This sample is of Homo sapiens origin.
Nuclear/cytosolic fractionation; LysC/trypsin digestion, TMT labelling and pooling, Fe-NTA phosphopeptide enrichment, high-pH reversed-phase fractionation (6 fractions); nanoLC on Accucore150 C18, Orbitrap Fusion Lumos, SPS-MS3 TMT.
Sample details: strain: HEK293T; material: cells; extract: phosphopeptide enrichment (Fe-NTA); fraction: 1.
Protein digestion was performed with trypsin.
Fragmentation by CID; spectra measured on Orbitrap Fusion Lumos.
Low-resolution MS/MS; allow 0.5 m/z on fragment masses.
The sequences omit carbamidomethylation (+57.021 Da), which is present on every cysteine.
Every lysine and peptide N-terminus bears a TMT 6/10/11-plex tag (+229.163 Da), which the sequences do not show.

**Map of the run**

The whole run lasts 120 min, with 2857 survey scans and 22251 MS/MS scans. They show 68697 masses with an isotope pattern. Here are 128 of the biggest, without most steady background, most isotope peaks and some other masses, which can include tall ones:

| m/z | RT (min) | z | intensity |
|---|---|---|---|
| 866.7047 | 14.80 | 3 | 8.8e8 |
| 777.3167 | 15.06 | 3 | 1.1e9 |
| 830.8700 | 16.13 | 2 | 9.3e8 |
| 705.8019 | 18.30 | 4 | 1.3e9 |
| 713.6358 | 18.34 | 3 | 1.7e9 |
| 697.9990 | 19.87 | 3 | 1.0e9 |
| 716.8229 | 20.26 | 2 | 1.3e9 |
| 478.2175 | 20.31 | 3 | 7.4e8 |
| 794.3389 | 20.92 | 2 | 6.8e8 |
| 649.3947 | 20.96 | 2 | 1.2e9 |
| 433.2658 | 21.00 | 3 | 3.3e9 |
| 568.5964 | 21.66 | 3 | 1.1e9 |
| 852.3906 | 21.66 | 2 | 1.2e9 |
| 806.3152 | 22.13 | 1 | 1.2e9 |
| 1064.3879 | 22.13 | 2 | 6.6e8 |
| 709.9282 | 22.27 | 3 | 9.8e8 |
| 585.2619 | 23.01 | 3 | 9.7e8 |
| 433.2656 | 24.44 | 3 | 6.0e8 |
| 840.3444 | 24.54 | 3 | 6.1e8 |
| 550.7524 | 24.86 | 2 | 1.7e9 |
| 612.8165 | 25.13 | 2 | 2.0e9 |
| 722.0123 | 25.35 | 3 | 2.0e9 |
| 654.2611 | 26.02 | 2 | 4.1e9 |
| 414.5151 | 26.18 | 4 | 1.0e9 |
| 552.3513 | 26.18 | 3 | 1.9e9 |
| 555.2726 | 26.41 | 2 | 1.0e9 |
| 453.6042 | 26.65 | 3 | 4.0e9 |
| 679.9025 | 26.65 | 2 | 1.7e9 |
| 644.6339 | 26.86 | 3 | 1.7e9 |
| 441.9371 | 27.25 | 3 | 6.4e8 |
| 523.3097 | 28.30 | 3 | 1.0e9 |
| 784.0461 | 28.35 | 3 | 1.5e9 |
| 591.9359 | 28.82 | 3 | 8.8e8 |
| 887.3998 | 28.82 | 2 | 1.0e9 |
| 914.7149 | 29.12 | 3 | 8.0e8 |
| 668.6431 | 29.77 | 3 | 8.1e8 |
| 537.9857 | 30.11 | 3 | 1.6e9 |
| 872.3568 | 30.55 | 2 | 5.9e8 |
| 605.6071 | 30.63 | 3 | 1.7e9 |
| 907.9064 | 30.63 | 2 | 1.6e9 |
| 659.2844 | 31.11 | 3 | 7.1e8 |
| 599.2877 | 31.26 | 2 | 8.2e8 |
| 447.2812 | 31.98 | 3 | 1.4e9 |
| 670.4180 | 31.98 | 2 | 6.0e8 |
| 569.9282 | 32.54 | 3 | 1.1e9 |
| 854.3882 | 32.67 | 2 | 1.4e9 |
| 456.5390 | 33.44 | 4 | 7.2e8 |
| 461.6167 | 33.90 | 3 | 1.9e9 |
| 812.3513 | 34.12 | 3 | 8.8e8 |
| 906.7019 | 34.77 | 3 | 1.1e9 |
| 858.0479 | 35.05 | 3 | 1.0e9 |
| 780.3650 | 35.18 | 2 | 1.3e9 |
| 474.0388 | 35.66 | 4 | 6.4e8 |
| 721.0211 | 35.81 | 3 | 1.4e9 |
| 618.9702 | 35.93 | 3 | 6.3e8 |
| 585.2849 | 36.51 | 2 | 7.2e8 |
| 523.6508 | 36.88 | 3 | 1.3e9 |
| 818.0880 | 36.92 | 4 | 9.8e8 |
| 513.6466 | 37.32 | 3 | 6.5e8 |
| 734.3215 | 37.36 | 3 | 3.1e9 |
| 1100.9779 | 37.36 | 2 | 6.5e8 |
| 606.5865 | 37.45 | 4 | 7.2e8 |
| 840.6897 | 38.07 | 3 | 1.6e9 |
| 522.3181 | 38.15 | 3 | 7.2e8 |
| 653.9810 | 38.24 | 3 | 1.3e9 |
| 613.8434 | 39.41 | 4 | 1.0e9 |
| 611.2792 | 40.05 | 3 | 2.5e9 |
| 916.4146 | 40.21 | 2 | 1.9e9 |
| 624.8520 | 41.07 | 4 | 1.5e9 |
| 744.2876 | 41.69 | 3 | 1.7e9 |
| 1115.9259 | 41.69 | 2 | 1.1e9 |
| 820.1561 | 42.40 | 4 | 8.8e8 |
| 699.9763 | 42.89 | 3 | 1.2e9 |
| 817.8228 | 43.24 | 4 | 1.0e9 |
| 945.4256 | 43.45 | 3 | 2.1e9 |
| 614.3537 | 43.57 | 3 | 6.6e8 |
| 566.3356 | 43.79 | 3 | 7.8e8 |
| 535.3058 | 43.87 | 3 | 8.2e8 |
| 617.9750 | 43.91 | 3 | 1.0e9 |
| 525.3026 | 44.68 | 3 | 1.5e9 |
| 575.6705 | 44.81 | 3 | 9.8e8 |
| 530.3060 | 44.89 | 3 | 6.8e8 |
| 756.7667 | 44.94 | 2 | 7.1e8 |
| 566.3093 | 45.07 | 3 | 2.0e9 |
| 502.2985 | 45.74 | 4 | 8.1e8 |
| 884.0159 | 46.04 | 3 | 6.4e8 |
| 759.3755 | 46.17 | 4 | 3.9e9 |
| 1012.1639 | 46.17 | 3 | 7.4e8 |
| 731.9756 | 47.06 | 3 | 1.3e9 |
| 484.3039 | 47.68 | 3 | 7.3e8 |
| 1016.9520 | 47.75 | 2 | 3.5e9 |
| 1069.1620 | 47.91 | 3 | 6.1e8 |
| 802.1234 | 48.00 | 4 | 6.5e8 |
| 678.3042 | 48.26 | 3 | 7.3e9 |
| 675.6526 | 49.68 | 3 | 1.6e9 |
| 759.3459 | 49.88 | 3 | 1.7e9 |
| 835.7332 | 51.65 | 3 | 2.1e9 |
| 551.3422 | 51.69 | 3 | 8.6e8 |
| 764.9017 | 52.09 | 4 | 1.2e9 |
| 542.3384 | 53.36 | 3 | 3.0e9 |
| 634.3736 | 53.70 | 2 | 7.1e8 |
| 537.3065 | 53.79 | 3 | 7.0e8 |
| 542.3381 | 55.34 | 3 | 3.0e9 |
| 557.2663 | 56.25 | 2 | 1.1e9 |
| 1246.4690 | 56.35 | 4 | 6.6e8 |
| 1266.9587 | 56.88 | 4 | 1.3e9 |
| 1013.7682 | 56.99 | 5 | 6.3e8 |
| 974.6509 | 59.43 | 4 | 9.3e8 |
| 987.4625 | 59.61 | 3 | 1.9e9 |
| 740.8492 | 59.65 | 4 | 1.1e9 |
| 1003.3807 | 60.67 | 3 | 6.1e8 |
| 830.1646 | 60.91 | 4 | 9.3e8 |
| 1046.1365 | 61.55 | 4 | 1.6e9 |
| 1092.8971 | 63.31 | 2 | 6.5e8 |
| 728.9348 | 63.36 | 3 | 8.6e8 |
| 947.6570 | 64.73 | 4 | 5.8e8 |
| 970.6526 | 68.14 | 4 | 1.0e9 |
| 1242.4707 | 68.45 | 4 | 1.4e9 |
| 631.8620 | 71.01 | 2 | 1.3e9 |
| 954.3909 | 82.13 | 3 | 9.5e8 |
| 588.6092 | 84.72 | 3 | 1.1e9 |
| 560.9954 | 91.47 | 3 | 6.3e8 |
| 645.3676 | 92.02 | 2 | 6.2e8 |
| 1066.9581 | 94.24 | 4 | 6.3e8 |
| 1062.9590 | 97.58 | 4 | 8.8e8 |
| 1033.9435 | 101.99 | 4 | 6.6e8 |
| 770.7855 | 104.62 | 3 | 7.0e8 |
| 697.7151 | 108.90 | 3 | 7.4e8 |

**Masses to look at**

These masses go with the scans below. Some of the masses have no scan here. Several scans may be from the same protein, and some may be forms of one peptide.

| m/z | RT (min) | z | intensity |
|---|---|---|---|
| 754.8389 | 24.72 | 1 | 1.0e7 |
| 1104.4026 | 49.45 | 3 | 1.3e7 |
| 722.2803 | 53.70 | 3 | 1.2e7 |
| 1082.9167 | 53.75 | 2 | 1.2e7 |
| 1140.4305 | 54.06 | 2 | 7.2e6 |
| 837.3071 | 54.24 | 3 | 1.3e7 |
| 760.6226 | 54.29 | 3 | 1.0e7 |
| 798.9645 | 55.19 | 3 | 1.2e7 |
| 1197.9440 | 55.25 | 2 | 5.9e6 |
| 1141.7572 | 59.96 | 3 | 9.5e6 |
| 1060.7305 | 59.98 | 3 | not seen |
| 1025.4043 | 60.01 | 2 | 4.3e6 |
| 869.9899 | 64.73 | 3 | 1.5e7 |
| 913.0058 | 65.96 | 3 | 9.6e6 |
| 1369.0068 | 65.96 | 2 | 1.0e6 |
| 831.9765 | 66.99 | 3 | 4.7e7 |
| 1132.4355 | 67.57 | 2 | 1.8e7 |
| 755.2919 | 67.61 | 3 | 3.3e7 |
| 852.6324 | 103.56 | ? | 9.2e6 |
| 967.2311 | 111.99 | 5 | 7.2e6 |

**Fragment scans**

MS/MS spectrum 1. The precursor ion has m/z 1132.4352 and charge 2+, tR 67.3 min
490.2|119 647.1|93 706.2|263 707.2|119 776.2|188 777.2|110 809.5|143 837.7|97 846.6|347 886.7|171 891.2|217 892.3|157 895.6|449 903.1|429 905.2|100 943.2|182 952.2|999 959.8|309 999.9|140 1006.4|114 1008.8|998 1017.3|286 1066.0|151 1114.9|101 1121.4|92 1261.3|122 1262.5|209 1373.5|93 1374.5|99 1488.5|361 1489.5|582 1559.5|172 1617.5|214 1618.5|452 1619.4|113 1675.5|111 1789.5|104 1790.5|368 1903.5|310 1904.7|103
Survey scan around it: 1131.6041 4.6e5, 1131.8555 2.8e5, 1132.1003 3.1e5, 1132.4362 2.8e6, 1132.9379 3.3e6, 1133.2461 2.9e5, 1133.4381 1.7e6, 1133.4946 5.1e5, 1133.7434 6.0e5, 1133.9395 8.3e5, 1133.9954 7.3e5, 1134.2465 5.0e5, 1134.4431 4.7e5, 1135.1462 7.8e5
Assigned peaks: {"490.2": "b2", "647.1": "y6", "706.2": "b4", "707.2": "b4 iso1", "776.2": "y7", "777.2": "y7 iso1", "891.2": "b7", "892.3": "b7 iso1", "905.2": "y8", "1006.4": "b8", "1121.4": "b9", "1261.3": "b11-H3PO4", "1373.5": "y12", "1374.5": "y12 iso1", "1488.5": "b12", "1617.5": "b13", "1789.5": "b15", "1903.5": "y18", "1904.7": "y18 iso1"}
Candidate sequences: {"MESEGGADDS[Phospho]AEEGDLLDD": 0.99}

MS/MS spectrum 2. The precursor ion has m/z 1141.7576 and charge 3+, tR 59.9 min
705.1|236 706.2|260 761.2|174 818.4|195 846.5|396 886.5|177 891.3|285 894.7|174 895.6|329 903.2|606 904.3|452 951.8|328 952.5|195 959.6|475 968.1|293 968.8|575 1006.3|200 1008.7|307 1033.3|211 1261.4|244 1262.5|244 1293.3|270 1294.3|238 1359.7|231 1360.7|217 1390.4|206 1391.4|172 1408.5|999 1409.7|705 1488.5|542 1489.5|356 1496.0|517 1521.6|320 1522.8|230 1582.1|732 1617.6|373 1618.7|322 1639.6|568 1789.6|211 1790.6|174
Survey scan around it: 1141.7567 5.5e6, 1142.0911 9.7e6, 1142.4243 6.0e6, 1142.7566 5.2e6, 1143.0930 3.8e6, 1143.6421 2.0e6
Against scan 1, the neutral mass is about 1159.40 Da heavier. Recurring here: scan 1's b4, b7, b8, b12, b13 and b15.
Assigned peaks: {"705.1": "y6 or y12++", "706.2": "b4", "761.2": "y13++", "846.5": "b15-H3PO4++", "886.5": "b15-H2O++", "891.3": "b7", "895.6": "b15++", "951.8": "b16++", "959.6": "b17-H3PO4++", "968.8": "y17++", "1006.3": "b8", "1008.7": "b17++", "1033.3": "y18++", "1261.4": "b11-H3PO4", "1262.5": "b11-H3PO4 iso1", "1293.3": "y11", "1294.3": "y11 iso1", "1359.7": "y25++", "1390.4": "y12-H2O or b12-H3PO4", "1408.5": "y12", "1409.7": "y12 iso1", "1488.5": "b12", "1489.5": "b12 iso1", "1496.0": "b25++", "1521.6": "y13", "1522.8": "y13 iso1", "1582.1": "b27++", "1617.6": "b13", "1618.7": "b13 iso1", "1639.6": "b28++", "1789.6": "b15", "1790.6": "b15 iso1"}
Candidate sequences: {"MESEGGADDS[Phospho]AEEGDLLDDDDNEDRGDDQ": 0.90, "MES[Phospho]EGGADDSAEEGDLLDDDDNEDRGDDQ": 0.05}

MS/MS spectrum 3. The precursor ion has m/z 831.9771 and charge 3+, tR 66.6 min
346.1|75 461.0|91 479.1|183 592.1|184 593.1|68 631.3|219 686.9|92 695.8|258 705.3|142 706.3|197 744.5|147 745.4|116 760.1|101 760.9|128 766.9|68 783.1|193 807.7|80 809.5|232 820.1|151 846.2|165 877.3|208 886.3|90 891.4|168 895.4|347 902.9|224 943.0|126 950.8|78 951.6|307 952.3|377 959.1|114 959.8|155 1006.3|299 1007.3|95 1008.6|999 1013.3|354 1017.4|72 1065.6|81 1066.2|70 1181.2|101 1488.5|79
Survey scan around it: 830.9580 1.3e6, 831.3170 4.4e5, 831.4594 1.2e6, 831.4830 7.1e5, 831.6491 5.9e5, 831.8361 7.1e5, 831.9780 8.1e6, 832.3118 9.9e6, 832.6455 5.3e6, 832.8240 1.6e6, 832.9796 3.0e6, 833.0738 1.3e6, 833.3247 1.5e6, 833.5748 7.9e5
Compared with scan 1, the neutral mass is about 230.05 Da heavier. Recurring here: that scan's b12. Moved by the same mass: scan 1's y6 to 877.3 (y8 here), y7 to 1006.3 (y9 here).
Assigned peaks: {"346.1": "y3-H2O", "461.0": "y4-H2O", "479.1": "y4", "592.1": "y5", "593.1": "y5 iso1", "631.3": "b11-H3PO4++", "695.8": "b12-H3PO4++", "705.3": "y6", "744.5": "b12++", "760.1": "b13-H3PO4++", "809.5": "b13++", "820.1": "y7", "846.2": "b15-H3PO4++", "877.3": "y8", "886.3": "b15-H2O++", "895.4": "b15++", "902.9": "b16-H3PO4++", "943.0": "b16-H2O++", "952.3": "b16++", "959.8": "b17-H3PO4++", "1006.3": "y9", "1007.3": "y9 iso1", "1008.6": "b17++", "1017.4": "b18-H3PO4++", "1066.2": "b18++", "1181.2": "b20++", "1488.5": "b12"}
Candidate sequences: {"MES[Phospho]EGGADDSAEEGDLLDDDD": 0.80, "MESEGGADDS[Phospho]AEEGDLLDDDD": 0.10}

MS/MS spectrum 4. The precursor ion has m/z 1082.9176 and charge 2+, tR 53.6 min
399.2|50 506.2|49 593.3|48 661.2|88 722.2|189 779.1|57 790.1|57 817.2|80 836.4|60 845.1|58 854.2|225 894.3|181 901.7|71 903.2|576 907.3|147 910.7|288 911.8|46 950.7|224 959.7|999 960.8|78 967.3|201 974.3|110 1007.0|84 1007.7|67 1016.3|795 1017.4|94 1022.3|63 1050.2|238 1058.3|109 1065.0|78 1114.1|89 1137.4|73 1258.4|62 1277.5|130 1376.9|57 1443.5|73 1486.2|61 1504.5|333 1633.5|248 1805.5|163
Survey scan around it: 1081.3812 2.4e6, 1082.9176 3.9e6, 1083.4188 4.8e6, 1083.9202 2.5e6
Assigned peaks: {"506.2": "b2", "593.3": "b3", "661.2": "y6", "722.2": "b4", "790.1": "y7", "836.4": "b6", "907.3": "b7", "1022.3": "b8", "1137.4": "b9", "1258.4": "y11", "1277.5": "b11-H3PO4", "1443.5": "y14", "1504.5": "b12", "1633.5": "b13", "1805.5": "b15"}
Candidate sequences: {"M[Oxidation]ESEGGADDS[Phospho]AEEGDLLD": 0.99}

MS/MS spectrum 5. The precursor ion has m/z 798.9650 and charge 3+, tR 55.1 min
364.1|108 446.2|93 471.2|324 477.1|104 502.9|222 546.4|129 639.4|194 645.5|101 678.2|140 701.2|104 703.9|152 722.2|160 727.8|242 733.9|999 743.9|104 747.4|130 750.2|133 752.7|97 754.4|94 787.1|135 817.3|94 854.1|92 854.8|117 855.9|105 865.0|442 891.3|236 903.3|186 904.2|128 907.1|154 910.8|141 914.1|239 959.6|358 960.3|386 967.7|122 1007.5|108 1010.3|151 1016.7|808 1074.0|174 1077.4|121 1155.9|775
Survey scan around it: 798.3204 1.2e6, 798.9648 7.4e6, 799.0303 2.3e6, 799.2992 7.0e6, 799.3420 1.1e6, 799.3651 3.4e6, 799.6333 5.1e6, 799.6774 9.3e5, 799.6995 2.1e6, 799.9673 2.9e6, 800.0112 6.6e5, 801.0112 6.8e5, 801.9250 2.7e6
Assigned peaks: {"364.1": "y3", "477.1": "y4", "639.4": "b11-H3PO4++", "703.9": "b12-H3PO4++", "722.2": "b4", "752.7": "b12++", "817.3": "b13++", "854.1": "b15-H3PO4++", "891.3": "y8", "903.3": "b15++", "910.8": "b16-H3PO4++", "960.3": "b16++", "1007.5": "b17-H2O++", "1016.7": "b17++", "1074.0": "b18++"}
Candidate sequences: {"M[Oxidation]ESEGGADDS[Phospho]AEEGDLLDDD": 0.85, "M[Oxidation]ES[Phospho]EGGADDSAEEGDLLDDD": 0.05}

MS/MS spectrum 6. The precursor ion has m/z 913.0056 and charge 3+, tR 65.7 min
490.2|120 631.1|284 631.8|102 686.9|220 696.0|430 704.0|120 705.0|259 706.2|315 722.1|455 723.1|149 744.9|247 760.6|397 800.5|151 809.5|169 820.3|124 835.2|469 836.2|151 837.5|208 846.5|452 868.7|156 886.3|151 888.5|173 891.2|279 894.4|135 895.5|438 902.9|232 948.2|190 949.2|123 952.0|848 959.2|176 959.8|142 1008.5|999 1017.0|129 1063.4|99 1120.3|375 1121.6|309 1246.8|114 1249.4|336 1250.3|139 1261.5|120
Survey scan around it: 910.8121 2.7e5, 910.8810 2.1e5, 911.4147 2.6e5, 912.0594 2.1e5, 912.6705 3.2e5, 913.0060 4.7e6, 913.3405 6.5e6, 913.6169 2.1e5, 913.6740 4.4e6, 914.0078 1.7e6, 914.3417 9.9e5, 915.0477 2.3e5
Against scan 1, the neutral mass is about 473.14 Da heavier. Shared peaks include that scan's b2, b4 and b7. Shifted by that mass: that scan's y6 to 1120.3 (y10 here), y7 to 1249.4 (y11 here).
Assigned peaks: {"490.2": "b2", "631.1": "b11-H3PO4++", "696.0": "b12-H3PO4++", "704.0": "y6-H2O", "705.0": "y6-NH3", "706.2": "b4", "722.1": "y6", "723.1": "y6 iso1", "744.9": "b12++", "809.5": "b13++", "820.3": "b6", "835.2": "y7", "836.2": "y7 iso1", "846.5": "b15-H3PO4++", "886.3": "b15-H2O++", "891.2": "b7", "895.5": "b15++", "902.9": "b16-H3PO4++", "948.2": "y8", "949.2": "y8 iso1", "952.0": "b16++", "959.8": "b17-H3PO4++", "1008.5": "b17++", "1017.0": "b18-H3PO4++", "1063.4": "y9", "1120.3": "y10", "1249.4": "y11", "1250.3": "y11 iso1"}
Candidate sequences: {"MESEGGADDS[Phospho]AEEGDLLDDDDNE": 0.98}

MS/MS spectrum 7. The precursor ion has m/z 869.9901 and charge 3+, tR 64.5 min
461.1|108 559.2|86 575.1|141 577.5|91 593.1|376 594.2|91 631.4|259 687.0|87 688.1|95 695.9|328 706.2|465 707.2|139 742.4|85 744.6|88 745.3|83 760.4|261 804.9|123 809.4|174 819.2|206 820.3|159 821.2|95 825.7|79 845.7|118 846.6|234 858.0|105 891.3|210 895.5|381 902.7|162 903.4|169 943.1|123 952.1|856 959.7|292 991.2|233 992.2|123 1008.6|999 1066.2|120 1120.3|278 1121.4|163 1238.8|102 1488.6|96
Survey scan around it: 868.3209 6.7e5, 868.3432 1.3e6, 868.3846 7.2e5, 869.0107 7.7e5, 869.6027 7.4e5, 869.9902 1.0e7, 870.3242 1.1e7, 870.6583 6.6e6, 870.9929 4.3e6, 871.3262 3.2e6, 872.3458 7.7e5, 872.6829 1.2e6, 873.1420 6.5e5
Against scan 6, the neutral mass is about 129.05 Da lighter. Recurring here: scan 6's b7, b12++, b13++, b15++, b16++ and b17++. Shifted by that mass: scan 6's y6 to 593.1 (y5 here), y8 to 819.2 (y7 here), y10 to 991.2 (y9 here), y11 to 1120.3 (y10 here).
Assigned peaks: {"461.1": "y4-NH3", "559.2": "b3-H2O", "575.1": "y5-H2O", "593.1": "y5", "594.2": "y5 iso1", "631.4": "b11-H3PO4++", "695.9": "b12-H3PO4++", "706.2": "b4 or y6", "744.6": "b12++", "760.4": "b13-H3PO4++", "809.4": "b13++", "819.2": "y7", "891.3": "b7", "895.5": "b15++", "952.1": "b16++", "991.2": "y9", "992.2": "y9 iso1", "1008.6": "b17++", "1066.2": "b18++", "1120.3": "y10", "1238.8": "b21++"}
Candidate sequences: {"MESEGGADDS[Phospho]AEEGDLLDDDDN": 0.65, "MES[Phospho]EGGADDSAEEGDLLDDDDN": 0.25}

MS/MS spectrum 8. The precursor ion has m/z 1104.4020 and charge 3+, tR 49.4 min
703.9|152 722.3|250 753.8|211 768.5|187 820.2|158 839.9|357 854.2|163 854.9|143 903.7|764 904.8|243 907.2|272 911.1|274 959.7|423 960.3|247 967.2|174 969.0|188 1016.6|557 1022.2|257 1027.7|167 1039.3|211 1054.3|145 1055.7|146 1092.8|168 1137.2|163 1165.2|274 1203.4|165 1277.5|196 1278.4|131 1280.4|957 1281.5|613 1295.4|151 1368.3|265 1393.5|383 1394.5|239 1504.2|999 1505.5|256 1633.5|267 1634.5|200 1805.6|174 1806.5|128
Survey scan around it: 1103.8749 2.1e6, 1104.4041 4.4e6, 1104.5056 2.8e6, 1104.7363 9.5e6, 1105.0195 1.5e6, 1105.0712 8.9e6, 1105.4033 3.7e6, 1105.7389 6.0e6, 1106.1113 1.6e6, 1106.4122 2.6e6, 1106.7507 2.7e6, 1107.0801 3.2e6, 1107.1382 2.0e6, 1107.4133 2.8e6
Relative to scan 5, this peptide measures about 916.31 Da heavier. The peaks in common include scan 5's b4, b15++ and b17++. Moved by the same mass: scan 5's y3 to 1280.4 (y11 here), y4 to 1393.5 (y12 here).
Assigned peaks: {"722.3": "b4", "753.8": "y13++", "820.2": "y7", "839.9": "y15++", "854.2": "b15-H3PO4++", "903.7": "b15++", "907.2": "b7", "911.1": "b16-H3PO4++", "959.7": "b16++", "967.2": "b17-H3PO4++", "969.0": "y17++", "1016.6": "b17++", "1022.2": "b8", "1137.2": "b9", "1165.2": "y10", "1203.4": "y21++", "1277.5": "b11-H3PO4", "1278.4": "b11-H3PO4 iso1", "1280.4": "y11", "1281.5": "y11 iso1", "1295.4": "y24++", "1368.3": "b23++", "1393.5": "y12", "1394.5": "y12 iso1", "1633.5": "b13", "1634.5": "b13 iso1", "1805.6": "b15", "1806.5": "b15 iso1"}
Candidate sequences: {"M[Oxidation]ESEGGADDS[Phospho]AEEGDLLDDDDNEDRGDD": 0.85}

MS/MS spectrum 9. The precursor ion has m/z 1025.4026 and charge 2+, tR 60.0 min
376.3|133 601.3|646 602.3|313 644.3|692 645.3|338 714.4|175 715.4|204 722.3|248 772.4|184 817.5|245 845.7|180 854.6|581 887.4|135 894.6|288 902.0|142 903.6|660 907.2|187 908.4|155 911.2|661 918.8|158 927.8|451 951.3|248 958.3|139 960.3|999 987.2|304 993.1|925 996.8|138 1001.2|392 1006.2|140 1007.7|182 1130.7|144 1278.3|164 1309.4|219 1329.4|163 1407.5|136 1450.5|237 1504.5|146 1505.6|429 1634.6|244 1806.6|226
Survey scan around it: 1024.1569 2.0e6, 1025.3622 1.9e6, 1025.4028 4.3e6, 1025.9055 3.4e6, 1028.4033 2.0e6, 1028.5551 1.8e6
Assigned peaks: {"722.3": "b4", "907.2": "b7", "1504.5": "b12"}
Candidate sequences: {"M[Oxidation]ESEGGADDS[Phospho]AEEGDLL": 0.45, "M[Oxidation]ES[Phospho]EGGADDSAEEGDLL": 0.10}

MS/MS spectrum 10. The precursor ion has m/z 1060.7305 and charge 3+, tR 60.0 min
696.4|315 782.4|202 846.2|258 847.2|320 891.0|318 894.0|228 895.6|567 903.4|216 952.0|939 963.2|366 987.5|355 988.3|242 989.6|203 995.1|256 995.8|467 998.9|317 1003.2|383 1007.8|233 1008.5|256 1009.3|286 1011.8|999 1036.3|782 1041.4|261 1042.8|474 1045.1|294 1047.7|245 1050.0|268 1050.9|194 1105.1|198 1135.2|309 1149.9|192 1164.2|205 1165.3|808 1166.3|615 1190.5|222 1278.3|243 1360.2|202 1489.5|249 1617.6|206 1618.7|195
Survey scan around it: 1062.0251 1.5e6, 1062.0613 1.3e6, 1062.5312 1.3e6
Compared with scan 2, the neutral mass is about 243.08 Da lighter. The peaks in common include scan 2's b13, b15++, b16++ and b17++. Moved by the same mass, divided by the ion's charge: that scan's y12 to 1165.3 (y10 here), y13 to 1278.3 (y11 here), y17++ to 847.2 (y15++ here).
Assigned peaks: {"696.4": "y12++", "782.4": "y14++", "847.2": "y15++", "895.6": "b15++", "952.0": "b16++", "1008.5": "b17++", "1047.7": "y19++", "1165.3": "y10", "1166.3": "y10 iso1", "1190.5": "b10-H3PO4", "1278.3": "y11", "1360.2": "b23++", "1489.5": "y13-NH3", "1617.6": "b13", "1618.7": "b13 iso1"}
Candidate sequences: {"MES[Phospho]EGGADDSAEEGDLLDDDDNEDRGD": 0.70, "MESEGGADDS[Phospho]AEEGDLLDDDDNEDRGD": 0.20}

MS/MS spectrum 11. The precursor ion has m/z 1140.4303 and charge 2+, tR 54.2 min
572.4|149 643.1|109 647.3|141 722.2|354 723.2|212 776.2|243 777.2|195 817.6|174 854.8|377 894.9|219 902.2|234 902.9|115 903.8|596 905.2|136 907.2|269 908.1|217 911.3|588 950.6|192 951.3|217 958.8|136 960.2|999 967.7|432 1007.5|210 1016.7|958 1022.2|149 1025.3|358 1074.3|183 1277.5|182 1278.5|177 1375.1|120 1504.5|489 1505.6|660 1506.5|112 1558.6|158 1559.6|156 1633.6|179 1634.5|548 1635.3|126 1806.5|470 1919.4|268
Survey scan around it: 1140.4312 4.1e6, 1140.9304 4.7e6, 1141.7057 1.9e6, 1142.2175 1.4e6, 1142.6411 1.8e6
Against scan 1, the neutral mass is about 15.99 Da heavier. The peaks in common include scan 1's y6, y7 and y8. Shifted by that mass: that scan's b4 to 722.2, b7 to 907.2, b8 to 1022.2, b12 to 1504.5, b13 to 1633.6.
Assigned peaks: {"647.3": "y6", "722.2": "b4", "723.2": "b4 iso1", "776.2": "y7", "905.2": "y8", "907.2": "b7", "1022.2": "b8", "1277.5": "b11-H3PO4", "1278.5": "b11-H3PO4 iso1", "1375.1": "b11", "1504.5": "b12", "1558.6": "y15", "1559.6": "y15 iso1", "1633.6": "b13"}
Candidate sequences: {"M[Oxidation]ESEGGADDS[Phospho]AEEGDLLDD": 0.90}

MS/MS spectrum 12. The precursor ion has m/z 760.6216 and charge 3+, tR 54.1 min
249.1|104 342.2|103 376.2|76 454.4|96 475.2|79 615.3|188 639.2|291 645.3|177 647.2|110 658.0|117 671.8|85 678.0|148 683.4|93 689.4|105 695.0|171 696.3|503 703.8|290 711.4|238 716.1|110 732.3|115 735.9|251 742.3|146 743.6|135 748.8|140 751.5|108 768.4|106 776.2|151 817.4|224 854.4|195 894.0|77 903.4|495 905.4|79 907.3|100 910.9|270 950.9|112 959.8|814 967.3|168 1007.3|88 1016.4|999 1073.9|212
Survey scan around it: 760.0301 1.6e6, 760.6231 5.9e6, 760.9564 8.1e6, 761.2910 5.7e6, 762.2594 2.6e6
Same neutral mass as scan 11, in a different charge state and at about the same time. Recurring here: scan 11's b7, y6, y7 and y8.
Assigned peaks: {"249.1": "y2", "454.4": "b7++", "475.2": "y4", "639.2": "b11-H3PO4++", "647.2": "y6", "703.8": "b12-H3PO4++", "768.4": "b13-H3PO4++", "776.2": "y7", "817.4": "b13++", "854.4": "b15-H3PO4++", "903.4": "b15++", "905.4": "y8", "907.3": "b7", "910.9": "b16-H3PO4++", "950.9": "b16-H2O++", "959.8": "b16++", "967.3": "b17-H3PO4++", "1016.4": "b17++", "1073.9": "b18++"}
Candidate sequences: {"M[Oxidation]ESEGGADDS[Phospho]AEEGDLLDD": 0.85}

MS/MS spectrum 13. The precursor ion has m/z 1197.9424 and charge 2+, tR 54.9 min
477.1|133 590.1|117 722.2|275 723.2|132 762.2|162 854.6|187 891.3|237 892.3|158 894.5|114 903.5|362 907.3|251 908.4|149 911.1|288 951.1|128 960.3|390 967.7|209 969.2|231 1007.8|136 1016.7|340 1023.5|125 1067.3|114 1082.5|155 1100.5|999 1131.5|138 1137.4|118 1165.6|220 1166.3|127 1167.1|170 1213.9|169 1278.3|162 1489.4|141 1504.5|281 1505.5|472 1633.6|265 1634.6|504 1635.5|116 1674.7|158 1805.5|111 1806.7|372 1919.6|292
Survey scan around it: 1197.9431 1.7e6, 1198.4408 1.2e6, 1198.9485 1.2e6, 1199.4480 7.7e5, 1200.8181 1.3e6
The same neutral mass as scan 5, in a different charge state and at about the same time. Recurring here: that scan's b4, y4 and y8.
Assigned peaks: {"477.1": "y4", "590.1": "y5", "722.2": "b4", "723.2": "b4 iso1", "762.2": "y7", "891.3": "y8", "892.3": "y8 iso1", "907.3": "b7", "908.4": "b7 iso1", "1137.4": "b9", "1504.5": "b12", "1633.6": "b13", "1805.5": "b15"}
Candidate sequences: {"M[Oxidation]ESEGGADDS[Phospho]AEEGDLLDDD": 0.90}

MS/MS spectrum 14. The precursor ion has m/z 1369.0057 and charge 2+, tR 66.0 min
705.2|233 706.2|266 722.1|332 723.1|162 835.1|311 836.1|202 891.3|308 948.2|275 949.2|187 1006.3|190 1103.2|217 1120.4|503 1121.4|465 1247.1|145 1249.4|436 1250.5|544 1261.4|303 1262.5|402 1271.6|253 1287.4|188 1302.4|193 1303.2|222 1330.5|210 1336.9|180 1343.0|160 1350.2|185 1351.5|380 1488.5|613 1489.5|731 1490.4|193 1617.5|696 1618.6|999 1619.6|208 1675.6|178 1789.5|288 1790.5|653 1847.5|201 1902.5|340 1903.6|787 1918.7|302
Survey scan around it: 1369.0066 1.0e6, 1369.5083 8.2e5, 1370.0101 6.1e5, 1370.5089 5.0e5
The same neutral mass as scan 6, at another charge and at about the same time. Recurring here: scan 6's b4, b7, y6, y7, y8, y10 and y11.
Assigned peaks: {"705.2": "y6-NH3", "706.2": "b4", "722.1": "y6", "723.1": "y6 iso1", "835.1": "y7", "836.1": "y7 iso1", "891.3": "b7", "948.2": "y8", "949.2": "y8 iso1", "1006.3": "b8", "1120.4": "y10", "1249.4": "y11", "1261.4": "b11-H3PO4", "1488.5": "b12", "1617.5": "b13", "1789.5": "b15", "1902.5": "b16"}
Candidate sequences: {"MESEGGADDS[Phospho]AEEGDLLDDDDNE": 0.90}

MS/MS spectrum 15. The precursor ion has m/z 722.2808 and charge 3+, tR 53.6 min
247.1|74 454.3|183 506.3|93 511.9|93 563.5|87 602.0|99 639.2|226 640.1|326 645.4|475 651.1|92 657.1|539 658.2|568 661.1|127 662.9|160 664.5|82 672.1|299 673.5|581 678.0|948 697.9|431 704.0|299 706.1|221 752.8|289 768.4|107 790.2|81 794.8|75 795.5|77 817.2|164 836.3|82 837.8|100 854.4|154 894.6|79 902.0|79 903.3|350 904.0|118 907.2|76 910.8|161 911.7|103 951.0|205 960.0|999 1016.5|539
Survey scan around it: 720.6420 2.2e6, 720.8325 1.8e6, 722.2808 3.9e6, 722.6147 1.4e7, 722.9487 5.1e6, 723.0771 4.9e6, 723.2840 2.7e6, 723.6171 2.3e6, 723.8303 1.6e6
Same neutral mass as scan 4, at another charge and at about the same time. Recurring here: that scan's b2, b6, b7, y6 and y7.
Assigned peaks: {"247.1": "y2", "454.3": "b7++", "506.3": "b2", "511.9": "b8++", "639.2": "b11-H3PO4++", "661.1": "y6", "704.0": "b12-H3PO4++", "752.8": "b12++", "768.4": "b13-H3PO4++", "790.2": "y7", "817.2": "b13++", "836.3": "b6", "854.4": "b15-H3PO4++", "894.6": "b15-H2O++", "903.3": "b15++", "907.2": "b7", "910.8": "b16-H3PO4++", "951.0": "b16-H2O++", "960.0": "b16++", "1016.5": "b17++"}
Candidate sequences: {"M[Oxidation]ESEGGADDS[Phospho]AEEGDLLD": 0.90}

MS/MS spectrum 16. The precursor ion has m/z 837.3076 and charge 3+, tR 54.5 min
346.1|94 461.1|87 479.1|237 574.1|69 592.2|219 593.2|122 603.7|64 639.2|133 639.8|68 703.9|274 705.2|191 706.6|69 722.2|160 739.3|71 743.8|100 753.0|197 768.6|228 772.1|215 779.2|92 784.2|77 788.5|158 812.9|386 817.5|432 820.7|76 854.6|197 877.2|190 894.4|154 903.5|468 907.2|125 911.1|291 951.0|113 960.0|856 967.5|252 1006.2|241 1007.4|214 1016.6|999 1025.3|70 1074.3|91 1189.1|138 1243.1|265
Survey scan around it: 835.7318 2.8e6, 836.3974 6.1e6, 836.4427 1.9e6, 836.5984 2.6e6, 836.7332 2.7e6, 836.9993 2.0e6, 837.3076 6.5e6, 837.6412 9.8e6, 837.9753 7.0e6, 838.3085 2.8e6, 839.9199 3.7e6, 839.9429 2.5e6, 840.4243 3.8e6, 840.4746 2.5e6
Against scan 5, the neutral mass is about 115.03 Da heavier. Recurring here: scan 5's b4, b12++, b13++, b15++, b16++, b17++ and b18++. Moved by the same mass: that scan's y3 to 479.1 (y4 here), y4 to 592.2 (y5 here), y8 to 1006.2 (y9 here).
Assigned peaks: {"479.1": "y4", "574.1": "y5-H2O", "592.2": "y5", "603.7": "b10-H3PO4++", "639.2": "b11-H3PO4++", "703.9": "b12-H3PO4++", "705.2": "y6", "722.2": "b4", "743.8": "b12-H2O++", "753.0": "b12++", "779.2": "b5", "817.5": "b13++", "877.2": "y8", "894.4": "b15-H2O++", "903.5": "b15++", "907.2": "b7", "951.0": "b16-H2O++", "960.0": "b16++", "967.5": "b17-H3PO4++", "1006.2": "y9", "1016.6": "b17++", "1025.3": "b18-H3PO4++", "1074.3": "b18++", "1189.1": "b20++"}
Candidate sequences: {"M[Oxidation]ESEGGADDS[Phospho]AEEGDLLDDDD": 0.99}

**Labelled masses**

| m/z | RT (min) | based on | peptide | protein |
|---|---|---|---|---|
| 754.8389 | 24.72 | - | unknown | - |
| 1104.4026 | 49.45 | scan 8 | M[Oxidation]ESEGGADDS[Phospho]AEEGDLLDDDDNEDRGDD | HNRNPC |
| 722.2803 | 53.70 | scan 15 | M[Oxidation]ESEGGADDS[Phospho]AEEGDLLD | HNRNPC |
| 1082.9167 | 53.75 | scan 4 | M[Oxidation]ESEGGADDS[Phospho]AEEGDLLD | HNRNPC |
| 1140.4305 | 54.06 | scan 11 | M[Oxidation]ESEGGADDS[Phospho]AEEGDLLDD | HNRNPC |
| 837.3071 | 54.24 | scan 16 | M[Oxidation]ESEGGADDS[Phospho]AEEGDLLDDDD | HNRNPC |
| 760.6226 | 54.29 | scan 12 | M[Oxidation]ESEGGADDS[Phospho]AEEGDLLDD | HNRNPC |
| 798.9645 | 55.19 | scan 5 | M[Oxidation]ESEGGADDS[Phospho]AEEGDLLDDD (site uncertain) | HNRNPC |
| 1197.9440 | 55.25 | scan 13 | M[Oxidation]ESEGGADDS[Phospho]AEEGDLLDDD | HNRNPC |
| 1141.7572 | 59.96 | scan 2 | MESEGGADDS[Phospho]AEEGDLLDDDDNEDRGDDQ (site uncertain) | HNRNPC |
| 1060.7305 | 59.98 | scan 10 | MES[Phospho]EGGADDSAEEGDLLDDDDNEDRGD (site uncertain) | HNRNPC |
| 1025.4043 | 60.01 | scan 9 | M[Oxidation]ESEGGADDS[Phospho]AEEGDLL (only a guess) | HNRNPC, if the peptide is right |
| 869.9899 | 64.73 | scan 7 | MESEGGADDS[Phospho]AEEGDLLDDDDN (site uncertain) | HNRNPC |
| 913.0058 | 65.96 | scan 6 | MESEGGADDS[Phospho]AEEGDLLDDDDNE | HNRNPC |
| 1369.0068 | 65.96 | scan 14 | MESEGGADDS[Phospho]AEEGDLLDDDDNE | HNRNPC |
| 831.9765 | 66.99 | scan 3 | MES[Phospho]EGGADDSAEEGDLLDDDD (site uncertain) | HNRNPC |
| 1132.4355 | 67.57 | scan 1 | MESEGGADDS[Phospho]AEEGDLLDD | HNRNPC |
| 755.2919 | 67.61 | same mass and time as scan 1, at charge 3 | MESEGGADDS[Phospho]AEEGDLLDD | HNRNPC |
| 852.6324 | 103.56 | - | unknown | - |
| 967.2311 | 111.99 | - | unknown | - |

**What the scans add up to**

- Scans 1, 2, 3, 4, 5, 6, 7, 8, 10, 11, 12, 13, 14, 15 and 16: 9 peptides of Heterogeneous nuclear ribonucleoproteins C1/C2 (HNRNPC, P07910). These scans cover residues 251-279 of its 306 residues. Scan 9 may belong here too.